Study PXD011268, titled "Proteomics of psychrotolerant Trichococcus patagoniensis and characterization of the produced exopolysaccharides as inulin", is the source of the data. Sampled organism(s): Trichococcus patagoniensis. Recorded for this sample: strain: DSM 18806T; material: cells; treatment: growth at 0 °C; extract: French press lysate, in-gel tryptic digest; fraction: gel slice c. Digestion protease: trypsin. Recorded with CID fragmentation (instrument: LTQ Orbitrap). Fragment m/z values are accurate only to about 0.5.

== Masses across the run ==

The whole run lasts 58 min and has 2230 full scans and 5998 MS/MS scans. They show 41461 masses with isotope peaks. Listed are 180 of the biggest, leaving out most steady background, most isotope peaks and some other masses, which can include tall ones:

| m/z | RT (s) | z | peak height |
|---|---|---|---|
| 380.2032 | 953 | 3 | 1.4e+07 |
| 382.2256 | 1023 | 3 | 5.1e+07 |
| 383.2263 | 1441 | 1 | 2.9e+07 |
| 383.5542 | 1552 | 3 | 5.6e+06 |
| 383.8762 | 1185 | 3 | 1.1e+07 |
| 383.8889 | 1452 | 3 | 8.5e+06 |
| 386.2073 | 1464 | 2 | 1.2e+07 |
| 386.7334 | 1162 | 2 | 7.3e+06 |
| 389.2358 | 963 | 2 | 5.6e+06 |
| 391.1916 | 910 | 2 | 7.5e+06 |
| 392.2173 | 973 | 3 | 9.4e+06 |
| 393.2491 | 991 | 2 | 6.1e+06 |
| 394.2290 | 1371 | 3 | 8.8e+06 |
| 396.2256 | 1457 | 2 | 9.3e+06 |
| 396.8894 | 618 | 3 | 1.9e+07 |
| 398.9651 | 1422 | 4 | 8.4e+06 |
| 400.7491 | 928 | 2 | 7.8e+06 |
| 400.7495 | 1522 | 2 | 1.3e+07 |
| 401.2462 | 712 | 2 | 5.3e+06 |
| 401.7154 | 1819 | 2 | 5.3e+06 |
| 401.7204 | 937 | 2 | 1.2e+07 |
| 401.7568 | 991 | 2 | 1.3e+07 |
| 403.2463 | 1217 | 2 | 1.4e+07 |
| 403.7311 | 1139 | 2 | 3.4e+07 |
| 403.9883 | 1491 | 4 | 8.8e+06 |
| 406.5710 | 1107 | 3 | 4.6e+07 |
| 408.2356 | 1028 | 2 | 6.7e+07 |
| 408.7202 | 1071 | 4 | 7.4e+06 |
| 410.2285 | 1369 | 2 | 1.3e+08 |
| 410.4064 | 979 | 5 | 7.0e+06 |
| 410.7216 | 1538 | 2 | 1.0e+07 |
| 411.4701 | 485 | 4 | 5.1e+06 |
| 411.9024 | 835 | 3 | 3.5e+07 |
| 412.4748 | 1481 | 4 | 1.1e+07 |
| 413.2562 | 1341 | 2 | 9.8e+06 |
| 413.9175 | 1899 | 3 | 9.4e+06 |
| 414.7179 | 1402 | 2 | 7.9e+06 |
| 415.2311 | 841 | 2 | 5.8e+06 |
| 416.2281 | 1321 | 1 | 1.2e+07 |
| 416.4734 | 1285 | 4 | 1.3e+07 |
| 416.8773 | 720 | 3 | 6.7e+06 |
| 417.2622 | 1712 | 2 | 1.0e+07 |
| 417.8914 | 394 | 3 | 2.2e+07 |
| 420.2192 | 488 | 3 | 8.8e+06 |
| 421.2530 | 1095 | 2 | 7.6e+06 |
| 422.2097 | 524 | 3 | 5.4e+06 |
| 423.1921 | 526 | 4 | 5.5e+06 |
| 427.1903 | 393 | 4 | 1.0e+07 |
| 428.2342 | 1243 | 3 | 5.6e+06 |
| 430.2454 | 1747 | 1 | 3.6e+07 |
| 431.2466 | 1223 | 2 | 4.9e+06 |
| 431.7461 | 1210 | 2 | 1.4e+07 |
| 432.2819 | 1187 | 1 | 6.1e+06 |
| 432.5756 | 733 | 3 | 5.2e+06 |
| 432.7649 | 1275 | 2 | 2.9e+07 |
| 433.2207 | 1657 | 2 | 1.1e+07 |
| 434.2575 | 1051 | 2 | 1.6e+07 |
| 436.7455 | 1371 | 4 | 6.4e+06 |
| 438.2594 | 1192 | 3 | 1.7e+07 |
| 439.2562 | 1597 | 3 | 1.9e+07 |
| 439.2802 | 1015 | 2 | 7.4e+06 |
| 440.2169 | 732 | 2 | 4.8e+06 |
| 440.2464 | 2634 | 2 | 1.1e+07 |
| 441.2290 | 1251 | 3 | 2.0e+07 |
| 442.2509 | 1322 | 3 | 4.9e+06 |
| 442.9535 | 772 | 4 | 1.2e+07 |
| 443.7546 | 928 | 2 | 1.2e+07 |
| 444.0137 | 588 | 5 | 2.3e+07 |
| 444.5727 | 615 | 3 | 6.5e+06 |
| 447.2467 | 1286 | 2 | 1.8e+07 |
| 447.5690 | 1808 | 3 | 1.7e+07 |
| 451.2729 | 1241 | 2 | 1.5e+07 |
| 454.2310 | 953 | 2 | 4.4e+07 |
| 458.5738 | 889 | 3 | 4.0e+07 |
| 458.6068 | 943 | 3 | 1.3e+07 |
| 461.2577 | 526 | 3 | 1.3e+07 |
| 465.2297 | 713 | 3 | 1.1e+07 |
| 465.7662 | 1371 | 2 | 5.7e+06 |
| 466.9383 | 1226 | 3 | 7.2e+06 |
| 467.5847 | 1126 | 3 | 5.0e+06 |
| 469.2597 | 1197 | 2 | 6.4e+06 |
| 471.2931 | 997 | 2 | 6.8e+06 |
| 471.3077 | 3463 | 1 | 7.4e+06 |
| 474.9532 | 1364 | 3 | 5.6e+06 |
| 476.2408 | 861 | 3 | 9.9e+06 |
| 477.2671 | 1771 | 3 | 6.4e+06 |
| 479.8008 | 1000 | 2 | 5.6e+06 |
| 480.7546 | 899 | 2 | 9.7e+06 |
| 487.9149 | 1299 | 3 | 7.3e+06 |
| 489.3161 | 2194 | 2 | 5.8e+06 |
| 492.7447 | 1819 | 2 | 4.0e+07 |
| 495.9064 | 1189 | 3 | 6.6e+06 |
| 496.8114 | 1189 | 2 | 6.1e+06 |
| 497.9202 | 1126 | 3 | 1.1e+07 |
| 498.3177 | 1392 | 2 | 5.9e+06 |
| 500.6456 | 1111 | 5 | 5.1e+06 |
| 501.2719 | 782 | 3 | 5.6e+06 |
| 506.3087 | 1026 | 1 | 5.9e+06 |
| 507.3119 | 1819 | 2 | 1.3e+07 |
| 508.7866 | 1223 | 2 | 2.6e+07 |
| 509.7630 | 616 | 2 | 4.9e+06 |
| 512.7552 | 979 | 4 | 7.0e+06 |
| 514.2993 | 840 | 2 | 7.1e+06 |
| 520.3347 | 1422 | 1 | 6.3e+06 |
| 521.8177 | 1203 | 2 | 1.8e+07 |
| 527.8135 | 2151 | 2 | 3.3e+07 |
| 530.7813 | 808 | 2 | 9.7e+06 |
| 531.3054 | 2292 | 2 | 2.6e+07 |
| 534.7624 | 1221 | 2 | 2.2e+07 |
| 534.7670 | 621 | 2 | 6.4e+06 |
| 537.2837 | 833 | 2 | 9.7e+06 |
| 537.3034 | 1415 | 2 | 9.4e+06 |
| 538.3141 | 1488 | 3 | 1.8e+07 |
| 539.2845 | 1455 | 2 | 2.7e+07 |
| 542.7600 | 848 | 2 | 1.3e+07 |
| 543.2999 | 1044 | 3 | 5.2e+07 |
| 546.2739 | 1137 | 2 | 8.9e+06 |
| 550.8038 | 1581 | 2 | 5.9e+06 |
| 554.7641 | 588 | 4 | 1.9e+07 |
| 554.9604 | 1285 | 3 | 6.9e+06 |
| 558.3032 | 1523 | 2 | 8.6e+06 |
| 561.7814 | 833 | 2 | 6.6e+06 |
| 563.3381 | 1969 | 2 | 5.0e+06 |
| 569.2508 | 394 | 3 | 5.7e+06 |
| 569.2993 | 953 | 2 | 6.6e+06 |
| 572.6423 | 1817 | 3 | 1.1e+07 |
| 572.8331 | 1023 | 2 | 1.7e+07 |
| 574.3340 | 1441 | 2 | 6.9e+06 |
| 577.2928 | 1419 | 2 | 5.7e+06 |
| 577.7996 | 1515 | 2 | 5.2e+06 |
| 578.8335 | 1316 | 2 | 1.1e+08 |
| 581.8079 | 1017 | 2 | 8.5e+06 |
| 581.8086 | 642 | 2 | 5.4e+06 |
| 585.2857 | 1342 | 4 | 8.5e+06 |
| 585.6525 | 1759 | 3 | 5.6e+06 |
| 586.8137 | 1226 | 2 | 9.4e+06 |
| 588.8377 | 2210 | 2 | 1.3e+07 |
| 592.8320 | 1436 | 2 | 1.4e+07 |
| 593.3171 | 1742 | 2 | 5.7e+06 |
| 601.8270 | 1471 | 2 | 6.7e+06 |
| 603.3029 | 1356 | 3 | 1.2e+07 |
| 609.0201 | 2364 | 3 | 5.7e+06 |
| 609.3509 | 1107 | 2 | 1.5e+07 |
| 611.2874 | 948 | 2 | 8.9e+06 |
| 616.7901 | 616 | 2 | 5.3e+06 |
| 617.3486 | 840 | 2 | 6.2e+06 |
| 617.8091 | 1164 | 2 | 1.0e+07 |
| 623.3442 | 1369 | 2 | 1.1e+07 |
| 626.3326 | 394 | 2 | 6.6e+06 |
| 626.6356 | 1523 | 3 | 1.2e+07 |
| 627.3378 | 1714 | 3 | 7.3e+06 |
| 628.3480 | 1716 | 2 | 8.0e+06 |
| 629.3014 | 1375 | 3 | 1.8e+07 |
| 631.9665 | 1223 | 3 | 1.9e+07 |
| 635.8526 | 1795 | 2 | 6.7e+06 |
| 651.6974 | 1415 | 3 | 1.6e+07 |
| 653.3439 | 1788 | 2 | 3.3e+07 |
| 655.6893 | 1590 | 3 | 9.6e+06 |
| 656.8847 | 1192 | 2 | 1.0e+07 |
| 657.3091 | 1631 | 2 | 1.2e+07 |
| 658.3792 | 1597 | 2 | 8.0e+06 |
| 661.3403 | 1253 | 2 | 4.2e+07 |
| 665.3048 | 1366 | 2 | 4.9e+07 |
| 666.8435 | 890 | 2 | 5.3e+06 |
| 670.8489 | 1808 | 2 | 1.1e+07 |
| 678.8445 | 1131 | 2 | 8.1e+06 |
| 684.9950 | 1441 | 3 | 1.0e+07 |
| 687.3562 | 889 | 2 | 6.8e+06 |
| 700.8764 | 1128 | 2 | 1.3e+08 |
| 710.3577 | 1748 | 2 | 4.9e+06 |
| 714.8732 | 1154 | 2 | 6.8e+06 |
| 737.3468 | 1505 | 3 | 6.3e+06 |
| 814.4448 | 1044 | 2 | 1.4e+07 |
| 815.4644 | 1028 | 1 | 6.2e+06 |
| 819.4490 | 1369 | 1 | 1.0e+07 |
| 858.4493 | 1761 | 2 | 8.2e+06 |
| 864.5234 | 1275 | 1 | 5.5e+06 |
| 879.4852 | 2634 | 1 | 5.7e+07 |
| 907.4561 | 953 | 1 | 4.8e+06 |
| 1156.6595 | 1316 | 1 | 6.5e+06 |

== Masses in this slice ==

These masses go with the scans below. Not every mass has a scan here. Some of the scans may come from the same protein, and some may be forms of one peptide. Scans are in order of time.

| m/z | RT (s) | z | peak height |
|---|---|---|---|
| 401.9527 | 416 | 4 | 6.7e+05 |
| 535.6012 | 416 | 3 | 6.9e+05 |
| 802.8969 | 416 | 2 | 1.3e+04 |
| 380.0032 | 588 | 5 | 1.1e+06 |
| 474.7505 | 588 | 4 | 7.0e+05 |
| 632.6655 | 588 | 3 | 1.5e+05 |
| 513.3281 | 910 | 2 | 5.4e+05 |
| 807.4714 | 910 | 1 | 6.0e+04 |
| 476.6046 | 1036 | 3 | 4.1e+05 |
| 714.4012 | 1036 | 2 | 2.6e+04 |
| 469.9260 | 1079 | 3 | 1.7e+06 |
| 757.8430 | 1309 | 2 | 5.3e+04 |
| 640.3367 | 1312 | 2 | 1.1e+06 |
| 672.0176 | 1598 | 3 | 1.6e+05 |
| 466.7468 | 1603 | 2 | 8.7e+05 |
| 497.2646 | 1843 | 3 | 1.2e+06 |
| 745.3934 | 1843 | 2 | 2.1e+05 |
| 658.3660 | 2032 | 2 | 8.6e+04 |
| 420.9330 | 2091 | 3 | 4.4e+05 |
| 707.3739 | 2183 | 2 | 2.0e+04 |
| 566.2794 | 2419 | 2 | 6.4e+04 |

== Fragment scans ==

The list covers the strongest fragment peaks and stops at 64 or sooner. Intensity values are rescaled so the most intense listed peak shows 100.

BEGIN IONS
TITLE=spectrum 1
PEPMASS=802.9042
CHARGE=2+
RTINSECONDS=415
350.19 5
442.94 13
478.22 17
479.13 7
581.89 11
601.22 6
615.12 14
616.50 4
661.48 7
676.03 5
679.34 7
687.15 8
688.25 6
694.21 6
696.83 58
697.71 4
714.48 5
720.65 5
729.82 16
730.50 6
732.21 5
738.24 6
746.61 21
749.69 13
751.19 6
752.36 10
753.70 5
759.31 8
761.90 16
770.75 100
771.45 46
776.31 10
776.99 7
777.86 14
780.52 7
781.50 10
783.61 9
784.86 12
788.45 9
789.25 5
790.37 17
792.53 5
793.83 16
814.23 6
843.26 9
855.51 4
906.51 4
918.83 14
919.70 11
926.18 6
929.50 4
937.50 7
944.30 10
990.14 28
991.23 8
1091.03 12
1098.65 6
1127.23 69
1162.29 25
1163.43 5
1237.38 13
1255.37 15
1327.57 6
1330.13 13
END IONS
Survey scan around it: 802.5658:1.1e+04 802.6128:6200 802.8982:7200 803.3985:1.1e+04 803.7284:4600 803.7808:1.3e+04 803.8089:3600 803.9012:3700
Assignment: IVHQHAEEM(+15.99)APAGAK (99%)
Source protein: Amidohydrolase (C8U37_10158, A0A2T5IQY2)
Peaks accounted for:
y11	1127.23
y13^2+	696.83
y10	990.14
b10	1162.29
y8	790.37
b4	478.22
precursor-H2O^2+	793.83
b14^2+	729.82
y12	1255.37
b5	615.12
y12-H2O	1237.38
y5	442.94
b9	1091.03
b8	944.30
y10 isotope	991.23
b4 isotope	479.13
b8-H2O	926.18
b3	350.19
b10 isotope	1163.43

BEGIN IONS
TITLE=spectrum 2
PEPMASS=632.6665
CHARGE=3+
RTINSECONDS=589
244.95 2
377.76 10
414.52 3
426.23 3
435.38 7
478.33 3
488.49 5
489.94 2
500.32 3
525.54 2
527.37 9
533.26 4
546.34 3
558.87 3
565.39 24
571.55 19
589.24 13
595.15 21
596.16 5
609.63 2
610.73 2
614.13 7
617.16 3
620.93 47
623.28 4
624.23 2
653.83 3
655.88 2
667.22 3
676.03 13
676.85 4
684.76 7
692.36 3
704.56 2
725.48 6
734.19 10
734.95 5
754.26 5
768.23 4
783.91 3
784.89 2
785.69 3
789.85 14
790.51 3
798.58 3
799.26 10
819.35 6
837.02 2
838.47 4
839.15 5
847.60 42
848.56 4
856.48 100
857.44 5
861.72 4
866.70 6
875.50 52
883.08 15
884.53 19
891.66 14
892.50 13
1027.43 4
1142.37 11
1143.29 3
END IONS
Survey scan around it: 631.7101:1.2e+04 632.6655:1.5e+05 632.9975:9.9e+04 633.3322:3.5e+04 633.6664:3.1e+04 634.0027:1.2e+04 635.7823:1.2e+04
Assignment: LADEVQNKEDHQKTLK (99%)
Source protein: Aspartokinase (C8U37_105124, A0A2T5IN30)
Peaks accounted for:
y14^2+	856.48
b15^2+	875.50
y10^2+	620.93
y14-H2O^2+	847.60
y15^3+	595.15
y14^3+ or b10^2+	571.55
y15-H2O^2+	883.08
y13-H2O^2+	789.85
y15^2+	891.66
y15-H2O^3+	589.24
y11-H2O^2+	676.03
b10	1142.37
y12^2+	734.19
y6^2+	377.76
y13^2+	799.26
b9	1027.43
b10 isotope	1143.29
b12^2+	704.56

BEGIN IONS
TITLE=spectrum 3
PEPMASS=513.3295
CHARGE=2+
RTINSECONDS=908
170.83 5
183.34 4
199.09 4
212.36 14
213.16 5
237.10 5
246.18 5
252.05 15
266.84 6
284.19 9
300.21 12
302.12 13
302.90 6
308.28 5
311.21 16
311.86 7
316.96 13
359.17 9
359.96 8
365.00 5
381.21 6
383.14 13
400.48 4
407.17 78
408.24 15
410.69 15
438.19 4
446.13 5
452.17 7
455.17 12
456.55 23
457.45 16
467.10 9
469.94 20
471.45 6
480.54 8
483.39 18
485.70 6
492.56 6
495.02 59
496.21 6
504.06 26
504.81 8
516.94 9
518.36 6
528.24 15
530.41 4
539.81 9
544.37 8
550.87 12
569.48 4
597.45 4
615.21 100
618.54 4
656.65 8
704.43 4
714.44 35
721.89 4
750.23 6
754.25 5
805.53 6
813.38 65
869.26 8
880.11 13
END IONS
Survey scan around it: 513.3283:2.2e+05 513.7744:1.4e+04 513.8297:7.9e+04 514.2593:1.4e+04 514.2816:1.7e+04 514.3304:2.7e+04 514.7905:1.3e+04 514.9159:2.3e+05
Assignment: IVVVSAPGKR (99%)
Source protein: Aspartokinase (C8U37_105124, A0A2T5IN30)
Peaks accounted for:
y6	615.21
y8^2+	407.17
y8	813.38
y7	714.44
precursor-H2O^2+	504.06
y5	528.24
a4	383.14
a3	284.19
y6^2+	308.28
b6	569.48

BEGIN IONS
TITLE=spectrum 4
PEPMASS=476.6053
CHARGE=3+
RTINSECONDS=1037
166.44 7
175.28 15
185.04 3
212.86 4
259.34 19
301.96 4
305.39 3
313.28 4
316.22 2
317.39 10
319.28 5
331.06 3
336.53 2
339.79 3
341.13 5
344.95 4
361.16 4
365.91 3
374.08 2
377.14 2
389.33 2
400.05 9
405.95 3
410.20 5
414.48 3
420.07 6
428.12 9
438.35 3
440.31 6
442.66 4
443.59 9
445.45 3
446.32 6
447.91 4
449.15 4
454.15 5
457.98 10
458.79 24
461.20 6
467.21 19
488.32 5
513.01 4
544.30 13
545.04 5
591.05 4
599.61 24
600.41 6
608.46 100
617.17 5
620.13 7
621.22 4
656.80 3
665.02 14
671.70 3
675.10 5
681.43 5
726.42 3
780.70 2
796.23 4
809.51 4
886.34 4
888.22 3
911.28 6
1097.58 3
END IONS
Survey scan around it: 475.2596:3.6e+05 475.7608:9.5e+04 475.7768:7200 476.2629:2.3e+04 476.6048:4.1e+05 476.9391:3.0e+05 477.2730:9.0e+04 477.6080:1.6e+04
Assignment: VLQIVKDDADRR (99%)
Source protein: Aspartokinase (C8U37_105124, A0A2T5IN30)
Peaks accounted for:
y10^2+	608.46
y10-H2O^2+	599.61
y4^2+	259.34
y1	175.28
y11^2+	665.02
y9^2+	544.30
y10-H2O^3+	400.05
y11^3+	443.59
y3-H2O	428.12
y3	446.32
b6	681.43
b4	454.15
b10	1097.58
y7^2+	438.35

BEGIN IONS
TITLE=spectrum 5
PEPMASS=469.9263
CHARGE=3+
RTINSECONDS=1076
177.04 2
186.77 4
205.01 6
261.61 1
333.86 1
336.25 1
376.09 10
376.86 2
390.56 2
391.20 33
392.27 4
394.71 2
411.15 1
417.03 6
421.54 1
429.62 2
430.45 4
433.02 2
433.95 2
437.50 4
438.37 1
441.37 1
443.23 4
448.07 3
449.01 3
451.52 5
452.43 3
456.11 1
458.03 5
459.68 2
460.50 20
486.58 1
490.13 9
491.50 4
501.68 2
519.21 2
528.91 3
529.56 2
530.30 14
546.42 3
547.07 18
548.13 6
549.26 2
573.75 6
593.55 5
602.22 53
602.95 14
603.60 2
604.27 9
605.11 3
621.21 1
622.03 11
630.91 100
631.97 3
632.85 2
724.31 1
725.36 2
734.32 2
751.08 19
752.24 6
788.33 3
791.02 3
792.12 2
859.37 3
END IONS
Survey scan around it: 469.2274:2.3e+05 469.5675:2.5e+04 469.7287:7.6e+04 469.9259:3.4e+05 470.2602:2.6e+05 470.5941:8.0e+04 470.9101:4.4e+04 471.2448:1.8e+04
Assignment: FGGSSLANGTQLKK (99%)
Source protein: Aspartokinase (C8U37_105124, A0A2T5IN30)
Peaks accounted for:
y13^2+	630.91
y12^2+	602.22
y10^2+	530.30
y13-H2O^2+	622.03
b2	205.01
y11^2+	573.75
y8^2+	430.45
y8	859.37
y7	788.33
y7^2+	394.71

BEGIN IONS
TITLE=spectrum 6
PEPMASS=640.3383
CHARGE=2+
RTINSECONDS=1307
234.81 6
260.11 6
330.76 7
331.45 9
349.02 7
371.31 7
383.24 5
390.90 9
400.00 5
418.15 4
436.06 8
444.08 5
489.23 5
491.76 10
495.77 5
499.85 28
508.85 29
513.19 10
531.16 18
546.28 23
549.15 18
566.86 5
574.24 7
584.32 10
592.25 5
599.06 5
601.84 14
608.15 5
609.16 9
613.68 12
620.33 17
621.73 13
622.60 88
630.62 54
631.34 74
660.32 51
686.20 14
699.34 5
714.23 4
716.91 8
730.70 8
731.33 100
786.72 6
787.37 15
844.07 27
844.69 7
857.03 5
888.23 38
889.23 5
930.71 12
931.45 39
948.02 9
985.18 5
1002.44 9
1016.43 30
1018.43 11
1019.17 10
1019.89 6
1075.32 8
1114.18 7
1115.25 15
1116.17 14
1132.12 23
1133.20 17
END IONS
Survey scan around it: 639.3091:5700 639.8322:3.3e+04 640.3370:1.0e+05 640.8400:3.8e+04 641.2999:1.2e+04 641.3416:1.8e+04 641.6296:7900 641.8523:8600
Against scan 5, the neutral mass is about 128.10 Da lighter. Moved by the same mass, divided by the ion's charge: scan 5's y7 to 660.32 (y6 here), y7^2+ to 330.76 (y6^2+ here), y8 to 731.33 (y7 here), y13^2+ to 566.86 (y12^2+ here).
Assignment: FGGSSLANGTQLK (99%)
Source protein: Aspartokinase (C8U37_105124, A0A2T5IN30)
Peaks accounted for:
y7	731.33
precursor-H2O^2+	631.34
y6	660.32
y9	931.45
y5	546.28
b6-H2O	531.16
b6	549.15
b7	620.33
y10	1018.43
b11-H2O	1002.44
b5	436.06
y3-NH3	371.31
b4	349.02
y6^2+	330.76
y2	260.11
y12^2+	566.86
y4	489.23
a7	592.25
b5-H2O	418.15
y7-NH3	714.23

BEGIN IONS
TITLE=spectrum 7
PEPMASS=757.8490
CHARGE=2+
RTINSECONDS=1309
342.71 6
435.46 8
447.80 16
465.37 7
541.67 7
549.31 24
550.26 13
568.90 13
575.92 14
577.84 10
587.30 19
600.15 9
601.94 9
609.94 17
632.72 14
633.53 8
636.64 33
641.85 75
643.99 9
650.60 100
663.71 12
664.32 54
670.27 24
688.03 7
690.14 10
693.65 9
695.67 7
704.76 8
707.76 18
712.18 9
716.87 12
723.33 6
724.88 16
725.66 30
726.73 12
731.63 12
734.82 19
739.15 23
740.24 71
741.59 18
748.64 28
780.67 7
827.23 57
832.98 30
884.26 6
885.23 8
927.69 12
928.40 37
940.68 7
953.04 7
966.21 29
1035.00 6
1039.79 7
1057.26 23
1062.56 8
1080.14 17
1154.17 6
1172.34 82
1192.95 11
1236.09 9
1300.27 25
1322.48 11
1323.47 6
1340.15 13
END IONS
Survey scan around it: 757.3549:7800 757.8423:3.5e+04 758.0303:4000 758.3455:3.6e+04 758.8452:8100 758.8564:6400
Assignment: TIQDETYDNLM(+15.99)R (99%)
Source protein: Putative zinc finger/helix-turn-helix YgiT family protein (C8U37_10252, A0A2T5IQ58)
Peaks accounted for:
y10^2+	650.60
y9	1172.34
y10-H2O^2+	641.85
y6	827.23
y5	664.32
y7	928.40
b8	966.21
precursor-H2O^2+	748.64
y10	1300.27
b6-H2O	670.27
y4	549.31
y8	1057.26
b5	587.30
b9	1080.14
b11-H2O	1322.48
b6	688.03
y9-H2O	1154.17

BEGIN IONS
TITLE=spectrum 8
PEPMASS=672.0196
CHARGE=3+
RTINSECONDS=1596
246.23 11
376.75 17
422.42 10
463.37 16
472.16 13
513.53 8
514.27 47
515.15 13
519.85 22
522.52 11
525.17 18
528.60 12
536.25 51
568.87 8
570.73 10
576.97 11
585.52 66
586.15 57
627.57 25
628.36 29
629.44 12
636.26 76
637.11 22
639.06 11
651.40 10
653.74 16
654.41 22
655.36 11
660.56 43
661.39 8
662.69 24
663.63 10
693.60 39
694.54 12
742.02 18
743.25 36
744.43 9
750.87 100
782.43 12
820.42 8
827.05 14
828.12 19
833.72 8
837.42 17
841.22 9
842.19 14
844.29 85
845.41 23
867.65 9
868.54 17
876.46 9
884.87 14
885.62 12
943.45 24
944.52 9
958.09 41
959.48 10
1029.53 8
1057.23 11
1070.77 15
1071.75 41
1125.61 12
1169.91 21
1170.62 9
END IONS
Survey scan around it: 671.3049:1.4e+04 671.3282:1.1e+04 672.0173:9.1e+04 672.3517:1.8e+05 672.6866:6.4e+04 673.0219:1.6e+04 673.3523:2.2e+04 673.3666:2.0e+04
Assignment: YVNPKDAGLLVTDNPGNAR (99%)
Source protein: Aspartokinase (C8U37_105124, A0A2T5IN30)
Peaks accounted for:
b14^2+	750.87
y8	844.29
b12^2+	636.26
y11^2+	585.52
b11^2+	586.15
b10^2+	536.25
y5	514.27
b10	1071.75
b13^2+	693.60
y7	743.25
y6	628.36
b12-H2O^2+	627.57
y9	943.45
b16^2+	828.12
b14-H2O^2+	742.02
b17^2+	884.87
y9^2+	472.16
y5 isotope	515.15
y6 isotope	629.44
y2	246.23
b11	1170.62
y9 isotope	944.52
y7 isotope	744.43

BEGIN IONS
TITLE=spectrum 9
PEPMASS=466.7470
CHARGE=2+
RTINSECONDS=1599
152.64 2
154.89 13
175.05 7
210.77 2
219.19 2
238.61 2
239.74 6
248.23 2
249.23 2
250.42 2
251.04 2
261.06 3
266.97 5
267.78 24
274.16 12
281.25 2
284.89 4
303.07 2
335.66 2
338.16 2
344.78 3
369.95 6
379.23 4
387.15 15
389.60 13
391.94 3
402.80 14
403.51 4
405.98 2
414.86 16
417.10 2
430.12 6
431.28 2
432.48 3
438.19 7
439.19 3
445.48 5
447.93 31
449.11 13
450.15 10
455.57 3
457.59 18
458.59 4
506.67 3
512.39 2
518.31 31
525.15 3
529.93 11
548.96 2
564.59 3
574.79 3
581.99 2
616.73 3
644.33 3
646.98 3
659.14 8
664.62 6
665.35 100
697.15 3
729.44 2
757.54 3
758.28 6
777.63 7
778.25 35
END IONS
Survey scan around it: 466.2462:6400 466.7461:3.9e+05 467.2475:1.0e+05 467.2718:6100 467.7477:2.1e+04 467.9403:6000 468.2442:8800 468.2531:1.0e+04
Assignment: GPIFDEVR (99%)
Source protein: Xaa-Pro aminopeptidase (C8U37_10998, A0A2T5IKI3)
Peaks accounted for:
y5	665.35
y6	778.25
y4	518.31
b3	267.78
precursor-H2O^2+	457.59
b4	414.86
a4	387.15
y3	402.80
y6^2+	389.60
b2	154.89
y2	274.16
b5	529.93
b6	659.14
y1	175.05
b7	758.28

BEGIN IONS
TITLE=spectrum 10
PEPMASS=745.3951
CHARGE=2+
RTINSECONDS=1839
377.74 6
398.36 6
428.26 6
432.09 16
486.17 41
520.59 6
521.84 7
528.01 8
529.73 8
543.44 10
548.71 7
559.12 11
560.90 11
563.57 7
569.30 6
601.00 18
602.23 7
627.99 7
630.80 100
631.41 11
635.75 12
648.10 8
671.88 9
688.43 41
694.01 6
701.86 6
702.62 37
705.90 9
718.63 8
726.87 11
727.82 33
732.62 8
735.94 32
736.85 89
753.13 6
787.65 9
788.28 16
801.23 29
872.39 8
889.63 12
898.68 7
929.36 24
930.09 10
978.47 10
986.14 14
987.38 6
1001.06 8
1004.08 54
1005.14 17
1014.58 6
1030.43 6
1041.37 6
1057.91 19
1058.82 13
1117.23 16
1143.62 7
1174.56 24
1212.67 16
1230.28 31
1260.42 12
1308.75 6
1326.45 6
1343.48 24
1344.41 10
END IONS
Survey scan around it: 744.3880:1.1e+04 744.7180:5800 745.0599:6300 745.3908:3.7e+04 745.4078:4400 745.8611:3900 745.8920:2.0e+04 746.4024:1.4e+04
Assignment: NDSDEKVTDLLIK (99%)
Source protein: Aspartokinase (C8U37_105124, A0A2T5IN30)
Peaks accounted for:
y11^2+	630.80
b9	1004.08
y4	486.17
y12^2+	688.43
y6	702.62
precursor-H2O^2+	735.94
b11	1230.28
y7	801.23
b12	1343.48
y8	929.36
y5	601.00
b9 isotope	1005.14
b10	1117.23
b4	432.09
b7	788.28
b9-H2O	986.14
y11	1260.42
b10^2+	559.12
b5	560.90
b12 isotope	1344.41
y9^2+	529.73
y9-H2O^2+	520.59
y9-NH3	1041.37
b12-NH3	1326.45

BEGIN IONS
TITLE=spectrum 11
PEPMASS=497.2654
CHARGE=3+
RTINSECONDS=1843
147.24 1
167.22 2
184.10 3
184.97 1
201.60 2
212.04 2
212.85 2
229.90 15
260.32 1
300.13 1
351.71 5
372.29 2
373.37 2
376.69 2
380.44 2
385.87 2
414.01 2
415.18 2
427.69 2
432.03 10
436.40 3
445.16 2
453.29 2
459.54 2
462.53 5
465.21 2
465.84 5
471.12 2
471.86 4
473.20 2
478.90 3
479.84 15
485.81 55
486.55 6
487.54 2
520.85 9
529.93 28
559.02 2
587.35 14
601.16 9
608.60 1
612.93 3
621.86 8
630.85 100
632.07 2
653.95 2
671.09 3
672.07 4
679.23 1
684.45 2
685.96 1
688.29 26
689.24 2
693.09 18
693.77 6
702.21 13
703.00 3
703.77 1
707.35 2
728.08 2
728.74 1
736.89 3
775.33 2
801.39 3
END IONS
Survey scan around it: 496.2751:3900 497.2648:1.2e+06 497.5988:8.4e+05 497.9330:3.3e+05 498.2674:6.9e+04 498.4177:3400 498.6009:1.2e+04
Same neutral mass as scan 10, in a different charge state and at about the same time. Recurring here: scan 10's b4, y5, y6, y7, y9^2+, y11^2+ and y12^2+.
Assignment: NDSDEKVTDLLIK (99%)
Source protein: Aspartokinase (C8U37_105124, A0A2T5IN30)
Peaks accounted for:
y11^2+	630.85
y9^2+	529.93
y12^2+	688.29
b2	229.90
y10^2+	587.35
y6	702.21
b4	432.03
y9-H2O^2+	520.85
y5	601.16
y6^2+	351.71
y7	801.39
b6-H2O	671.09
b8^2+	445.16
b2-H2O	212.04

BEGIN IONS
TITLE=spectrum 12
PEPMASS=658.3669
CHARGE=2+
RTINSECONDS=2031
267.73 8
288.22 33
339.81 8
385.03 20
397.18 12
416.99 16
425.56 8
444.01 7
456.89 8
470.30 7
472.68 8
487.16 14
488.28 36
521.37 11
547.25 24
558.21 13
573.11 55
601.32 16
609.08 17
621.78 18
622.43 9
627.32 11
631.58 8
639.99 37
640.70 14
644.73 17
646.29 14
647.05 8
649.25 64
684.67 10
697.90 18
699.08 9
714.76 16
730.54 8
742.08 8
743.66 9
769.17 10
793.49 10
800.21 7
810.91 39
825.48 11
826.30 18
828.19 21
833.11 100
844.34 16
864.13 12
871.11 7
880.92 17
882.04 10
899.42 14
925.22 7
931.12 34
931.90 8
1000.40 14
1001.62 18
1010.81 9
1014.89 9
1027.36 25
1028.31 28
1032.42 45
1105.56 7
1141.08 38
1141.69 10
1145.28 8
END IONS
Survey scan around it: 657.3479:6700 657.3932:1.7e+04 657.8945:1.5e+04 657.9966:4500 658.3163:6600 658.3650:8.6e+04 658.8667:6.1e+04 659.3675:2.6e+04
Assignment: GLLTSNEIAEIR (99%)
Source protein: Putative zinc finger/helix-turn-helix YgiT family protein (C8U37_10252, A0A2T5IQ58)
Peaks accounted for:
precursor-H2O^2+	649.25
y10^2+	573.11
y9	1032.42
y4	488.28
y8	931.12
y2	288.22
b10	1028.31
b8	828.19
b4	385.03
y7-H2O	826.30
y3	416.99
y7	844.34
y5	601.32
b9	899.42
y10	1145.28
a8	800.21
a5	444.01

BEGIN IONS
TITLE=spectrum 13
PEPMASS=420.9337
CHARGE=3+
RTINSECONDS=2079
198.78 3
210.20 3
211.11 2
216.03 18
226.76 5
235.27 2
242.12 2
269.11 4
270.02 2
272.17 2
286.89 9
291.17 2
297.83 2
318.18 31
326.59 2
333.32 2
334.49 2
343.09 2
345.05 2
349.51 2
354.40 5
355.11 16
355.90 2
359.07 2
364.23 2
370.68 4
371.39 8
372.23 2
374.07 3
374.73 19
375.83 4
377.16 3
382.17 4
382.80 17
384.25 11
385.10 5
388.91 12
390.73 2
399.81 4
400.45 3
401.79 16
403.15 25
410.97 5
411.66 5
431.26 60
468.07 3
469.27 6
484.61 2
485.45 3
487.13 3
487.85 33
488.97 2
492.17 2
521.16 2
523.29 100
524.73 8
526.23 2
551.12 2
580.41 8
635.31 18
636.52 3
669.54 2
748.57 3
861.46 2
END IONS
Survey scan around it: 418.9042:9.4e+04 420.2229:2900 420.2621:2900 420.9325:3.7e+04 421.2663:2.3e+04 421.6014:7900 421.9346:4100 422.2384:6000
Assignment: TNAILLPHIIR (99%)
Source protein: Aldehyde-alcohol dehydrogenase (C8U37_1337, A0A2T5I843)
Peaks accounted for:
y9^2+	523.29
y7^2+	431.26
y8^2+	487.85
y5^2+	318.18
y6^2+	374.73
b2	216.03
y5	635.31
y3-NH3	384.25
b3	286.89
y10^2+	580.41
b4-H2O	382.17
y6	748.57
y7	861.46

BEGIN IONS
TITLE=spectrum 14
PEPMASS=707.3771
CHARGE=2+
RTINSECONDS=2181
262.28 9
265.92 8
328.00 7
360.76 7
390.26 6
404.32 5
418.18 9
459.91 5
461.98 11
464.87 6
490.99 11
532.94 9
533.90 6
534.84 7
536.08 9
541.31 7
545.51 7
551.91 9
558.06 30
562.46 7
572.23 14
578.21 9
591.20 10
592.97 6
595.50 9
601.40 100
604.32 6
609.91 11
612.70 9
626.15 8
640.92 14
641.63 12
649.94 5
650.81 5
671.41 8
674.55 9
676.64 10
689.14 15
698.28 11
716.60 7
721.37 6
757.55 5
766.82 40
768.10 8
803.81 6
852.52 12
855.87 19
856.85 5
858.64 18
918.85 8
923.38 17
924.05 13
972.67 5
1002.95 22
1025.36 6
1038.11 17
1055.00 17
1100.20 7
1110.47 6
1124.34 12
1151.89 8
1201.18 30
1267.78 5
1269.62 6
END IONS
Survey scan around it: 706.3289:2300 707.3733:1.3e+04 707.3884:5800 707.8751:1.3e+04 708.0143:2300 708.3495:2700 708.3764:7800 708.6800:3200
Assignment: VLYDAFFPAKKD (99%)
Source protein: Aspartokinase (C8U37_105124, A0A2T5IN30)
Peaks accounted for:
y10^2+	601.40
y5	558.06
y10	1201.18
y9	1038.11
y8	923.38
b11^2+	640.92
a10	1124.34
b4	490.99
y8^2+	461.98
precursor-H2O^2+	698.28
y3	390.26

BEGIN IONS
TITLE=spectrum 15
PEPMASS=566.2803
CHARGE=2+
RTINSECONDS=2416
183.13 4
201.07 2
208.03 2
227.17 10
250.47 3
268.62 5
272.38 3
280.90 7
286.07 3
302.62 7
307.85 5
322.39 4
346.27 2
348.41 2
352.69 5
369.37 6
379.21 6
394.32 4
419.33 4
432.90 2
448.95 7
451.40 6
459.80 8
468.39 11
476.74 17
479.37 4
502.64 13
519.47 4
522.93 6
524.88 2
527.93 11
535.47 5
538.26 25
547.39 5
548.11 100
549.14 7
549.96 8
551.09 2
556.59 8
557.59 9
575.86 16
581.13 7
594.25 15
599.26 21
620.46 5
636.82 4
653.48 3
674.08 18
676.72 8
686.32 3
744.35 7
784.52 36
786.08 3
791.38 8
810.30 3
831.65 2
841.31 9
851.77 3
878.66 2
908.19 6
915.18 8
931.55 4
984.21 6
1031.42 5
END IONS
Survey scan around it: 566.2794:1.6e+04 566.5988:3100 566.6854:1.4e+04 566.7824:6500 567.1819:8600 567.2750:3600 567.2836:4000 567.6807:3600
Assignment: EAFFVTDFR (90%)
Source protein: Xaa-Pro aminopeptidase (C8U37_10998, A0A2T5IKI3)
Peaks accounted for:
y6	784.52
y4	538.26
b5	594.25
precursor-H2O^2+	557.59
b2-H2O	183.13
y2	322.39
y7	931.55
b7	810.30
b2	201.07

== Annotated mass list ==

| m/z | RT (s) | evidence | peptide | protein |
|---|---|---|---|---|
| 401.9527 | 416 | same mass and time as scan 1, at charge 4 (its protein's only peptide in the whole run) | IVHQHAEEM(+15.99)APAGAK | Amidohydrolase (A0A2T5IQY2) (rests on one peptide) |
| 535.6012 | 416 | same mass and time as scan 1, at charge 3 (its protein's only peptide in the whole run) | IVHQHAEEM(+15.99)APAGAK | Amidohydrolase (A0A2T5IQY2) (rests on one peptide) |
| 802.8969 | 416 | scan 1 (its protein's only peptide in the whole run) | IVHQHAEEM(+15.99)APAGAK | Amidohydrolase (A0A2T5IQY2) (rests on one peptide) |
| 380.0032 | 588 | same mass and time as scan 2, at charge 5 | LADEVQNKEDHQKTLK | Aspartokinase (A0A2T5IN30) |
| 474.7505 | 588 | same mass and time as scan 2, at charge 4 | LADEVQNKEDHQKTLK | Aspartokinase (A0A2T5IN30) |
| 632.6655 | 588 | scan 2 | LADEVQNKEDHQKTLK | Aspartokinase (A0A2T5IN30) |
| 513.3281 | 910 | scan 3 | IVVVSAPGKR | Aspartokinase (A0A2T5IN30) |
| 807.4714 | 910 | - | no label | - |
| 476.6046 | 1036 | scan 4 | VLQIVKDDADRR | Aspartokinase (A0A2T5IN30) |
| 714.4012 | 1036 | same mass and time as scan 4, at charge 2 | VLQIVKDDADRR | Aspartokinase (A0A2T5IN30) |
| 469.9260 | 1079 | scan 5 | FGGSSLANGTQLKK | Aspartokinase (A0A2T5IN30) |
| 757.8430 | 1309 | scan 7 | TIQDETYDNLM(+15.99)R | Putative zinc finger/helix-turn-helix YgiT family protein (A0A2T5IQ58) |
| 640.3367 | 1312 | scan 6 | FGGSSLANGTQLK | Aspartokinase (A0A2T5IN30) |
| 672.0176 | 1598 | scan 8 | YVNPKDAGLLVTDNPGNAR | Aspartokinase (A0A2T5IN30) |
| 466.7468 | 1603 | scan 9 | GPIFDEVR | Xaa-Pro aminopeptidase (A0A2T5IKI3) |
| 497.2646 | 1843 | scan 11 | NDSDEKVTDLLIK | Aspartokinase (A0A2T5IN30) |
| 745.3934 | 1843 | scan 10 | NDSDEKVTDLLIK | Aspartokinase (A0A2T5IN30) |
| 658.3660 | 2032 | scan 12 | GLLTSNEIAEIR | Putative zinc finger/helix-turn-helix YgiT family protein (A0A2T5IQ58) |
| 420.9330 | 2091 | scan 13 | TNAILLPHIIR | Aldehyde-alcohol dehydrogenase (A0A2T5I843) |
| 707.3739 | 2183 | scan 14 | VLYDAFFPAKKD | Aspartokinase (A0A2T5IN30) |
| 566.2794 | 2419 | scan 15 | EAFFVTDFR | Xaa-Pro aminopeptidase (A0A2T5IKI3) |

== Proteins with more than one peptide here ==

- Scans 2, 3, 4, 5, 6, 8, 10, 11 and 14: 8 peptides of Aspartokinase (C8U37_105124, A0A2T5IN30). These scans cover residues 6-70, 140-158 and 442-453 of its 453 residues.
- Scans 7 and 12: 2 peptides of Putative zinc finger/helix-turn-helix YgiT family protein (C8U37_10252, A0A2T5IQ58). These scans cover residues 80-91 and 119-130 of its 347 residues.
- Scans 9 and 15: 2 peptides of Xaa-Pro aminopeptidase (C8U37_10998, A0A2T5IKI3). These scans cover residues 46-54 and 73-80 of its 353 residues.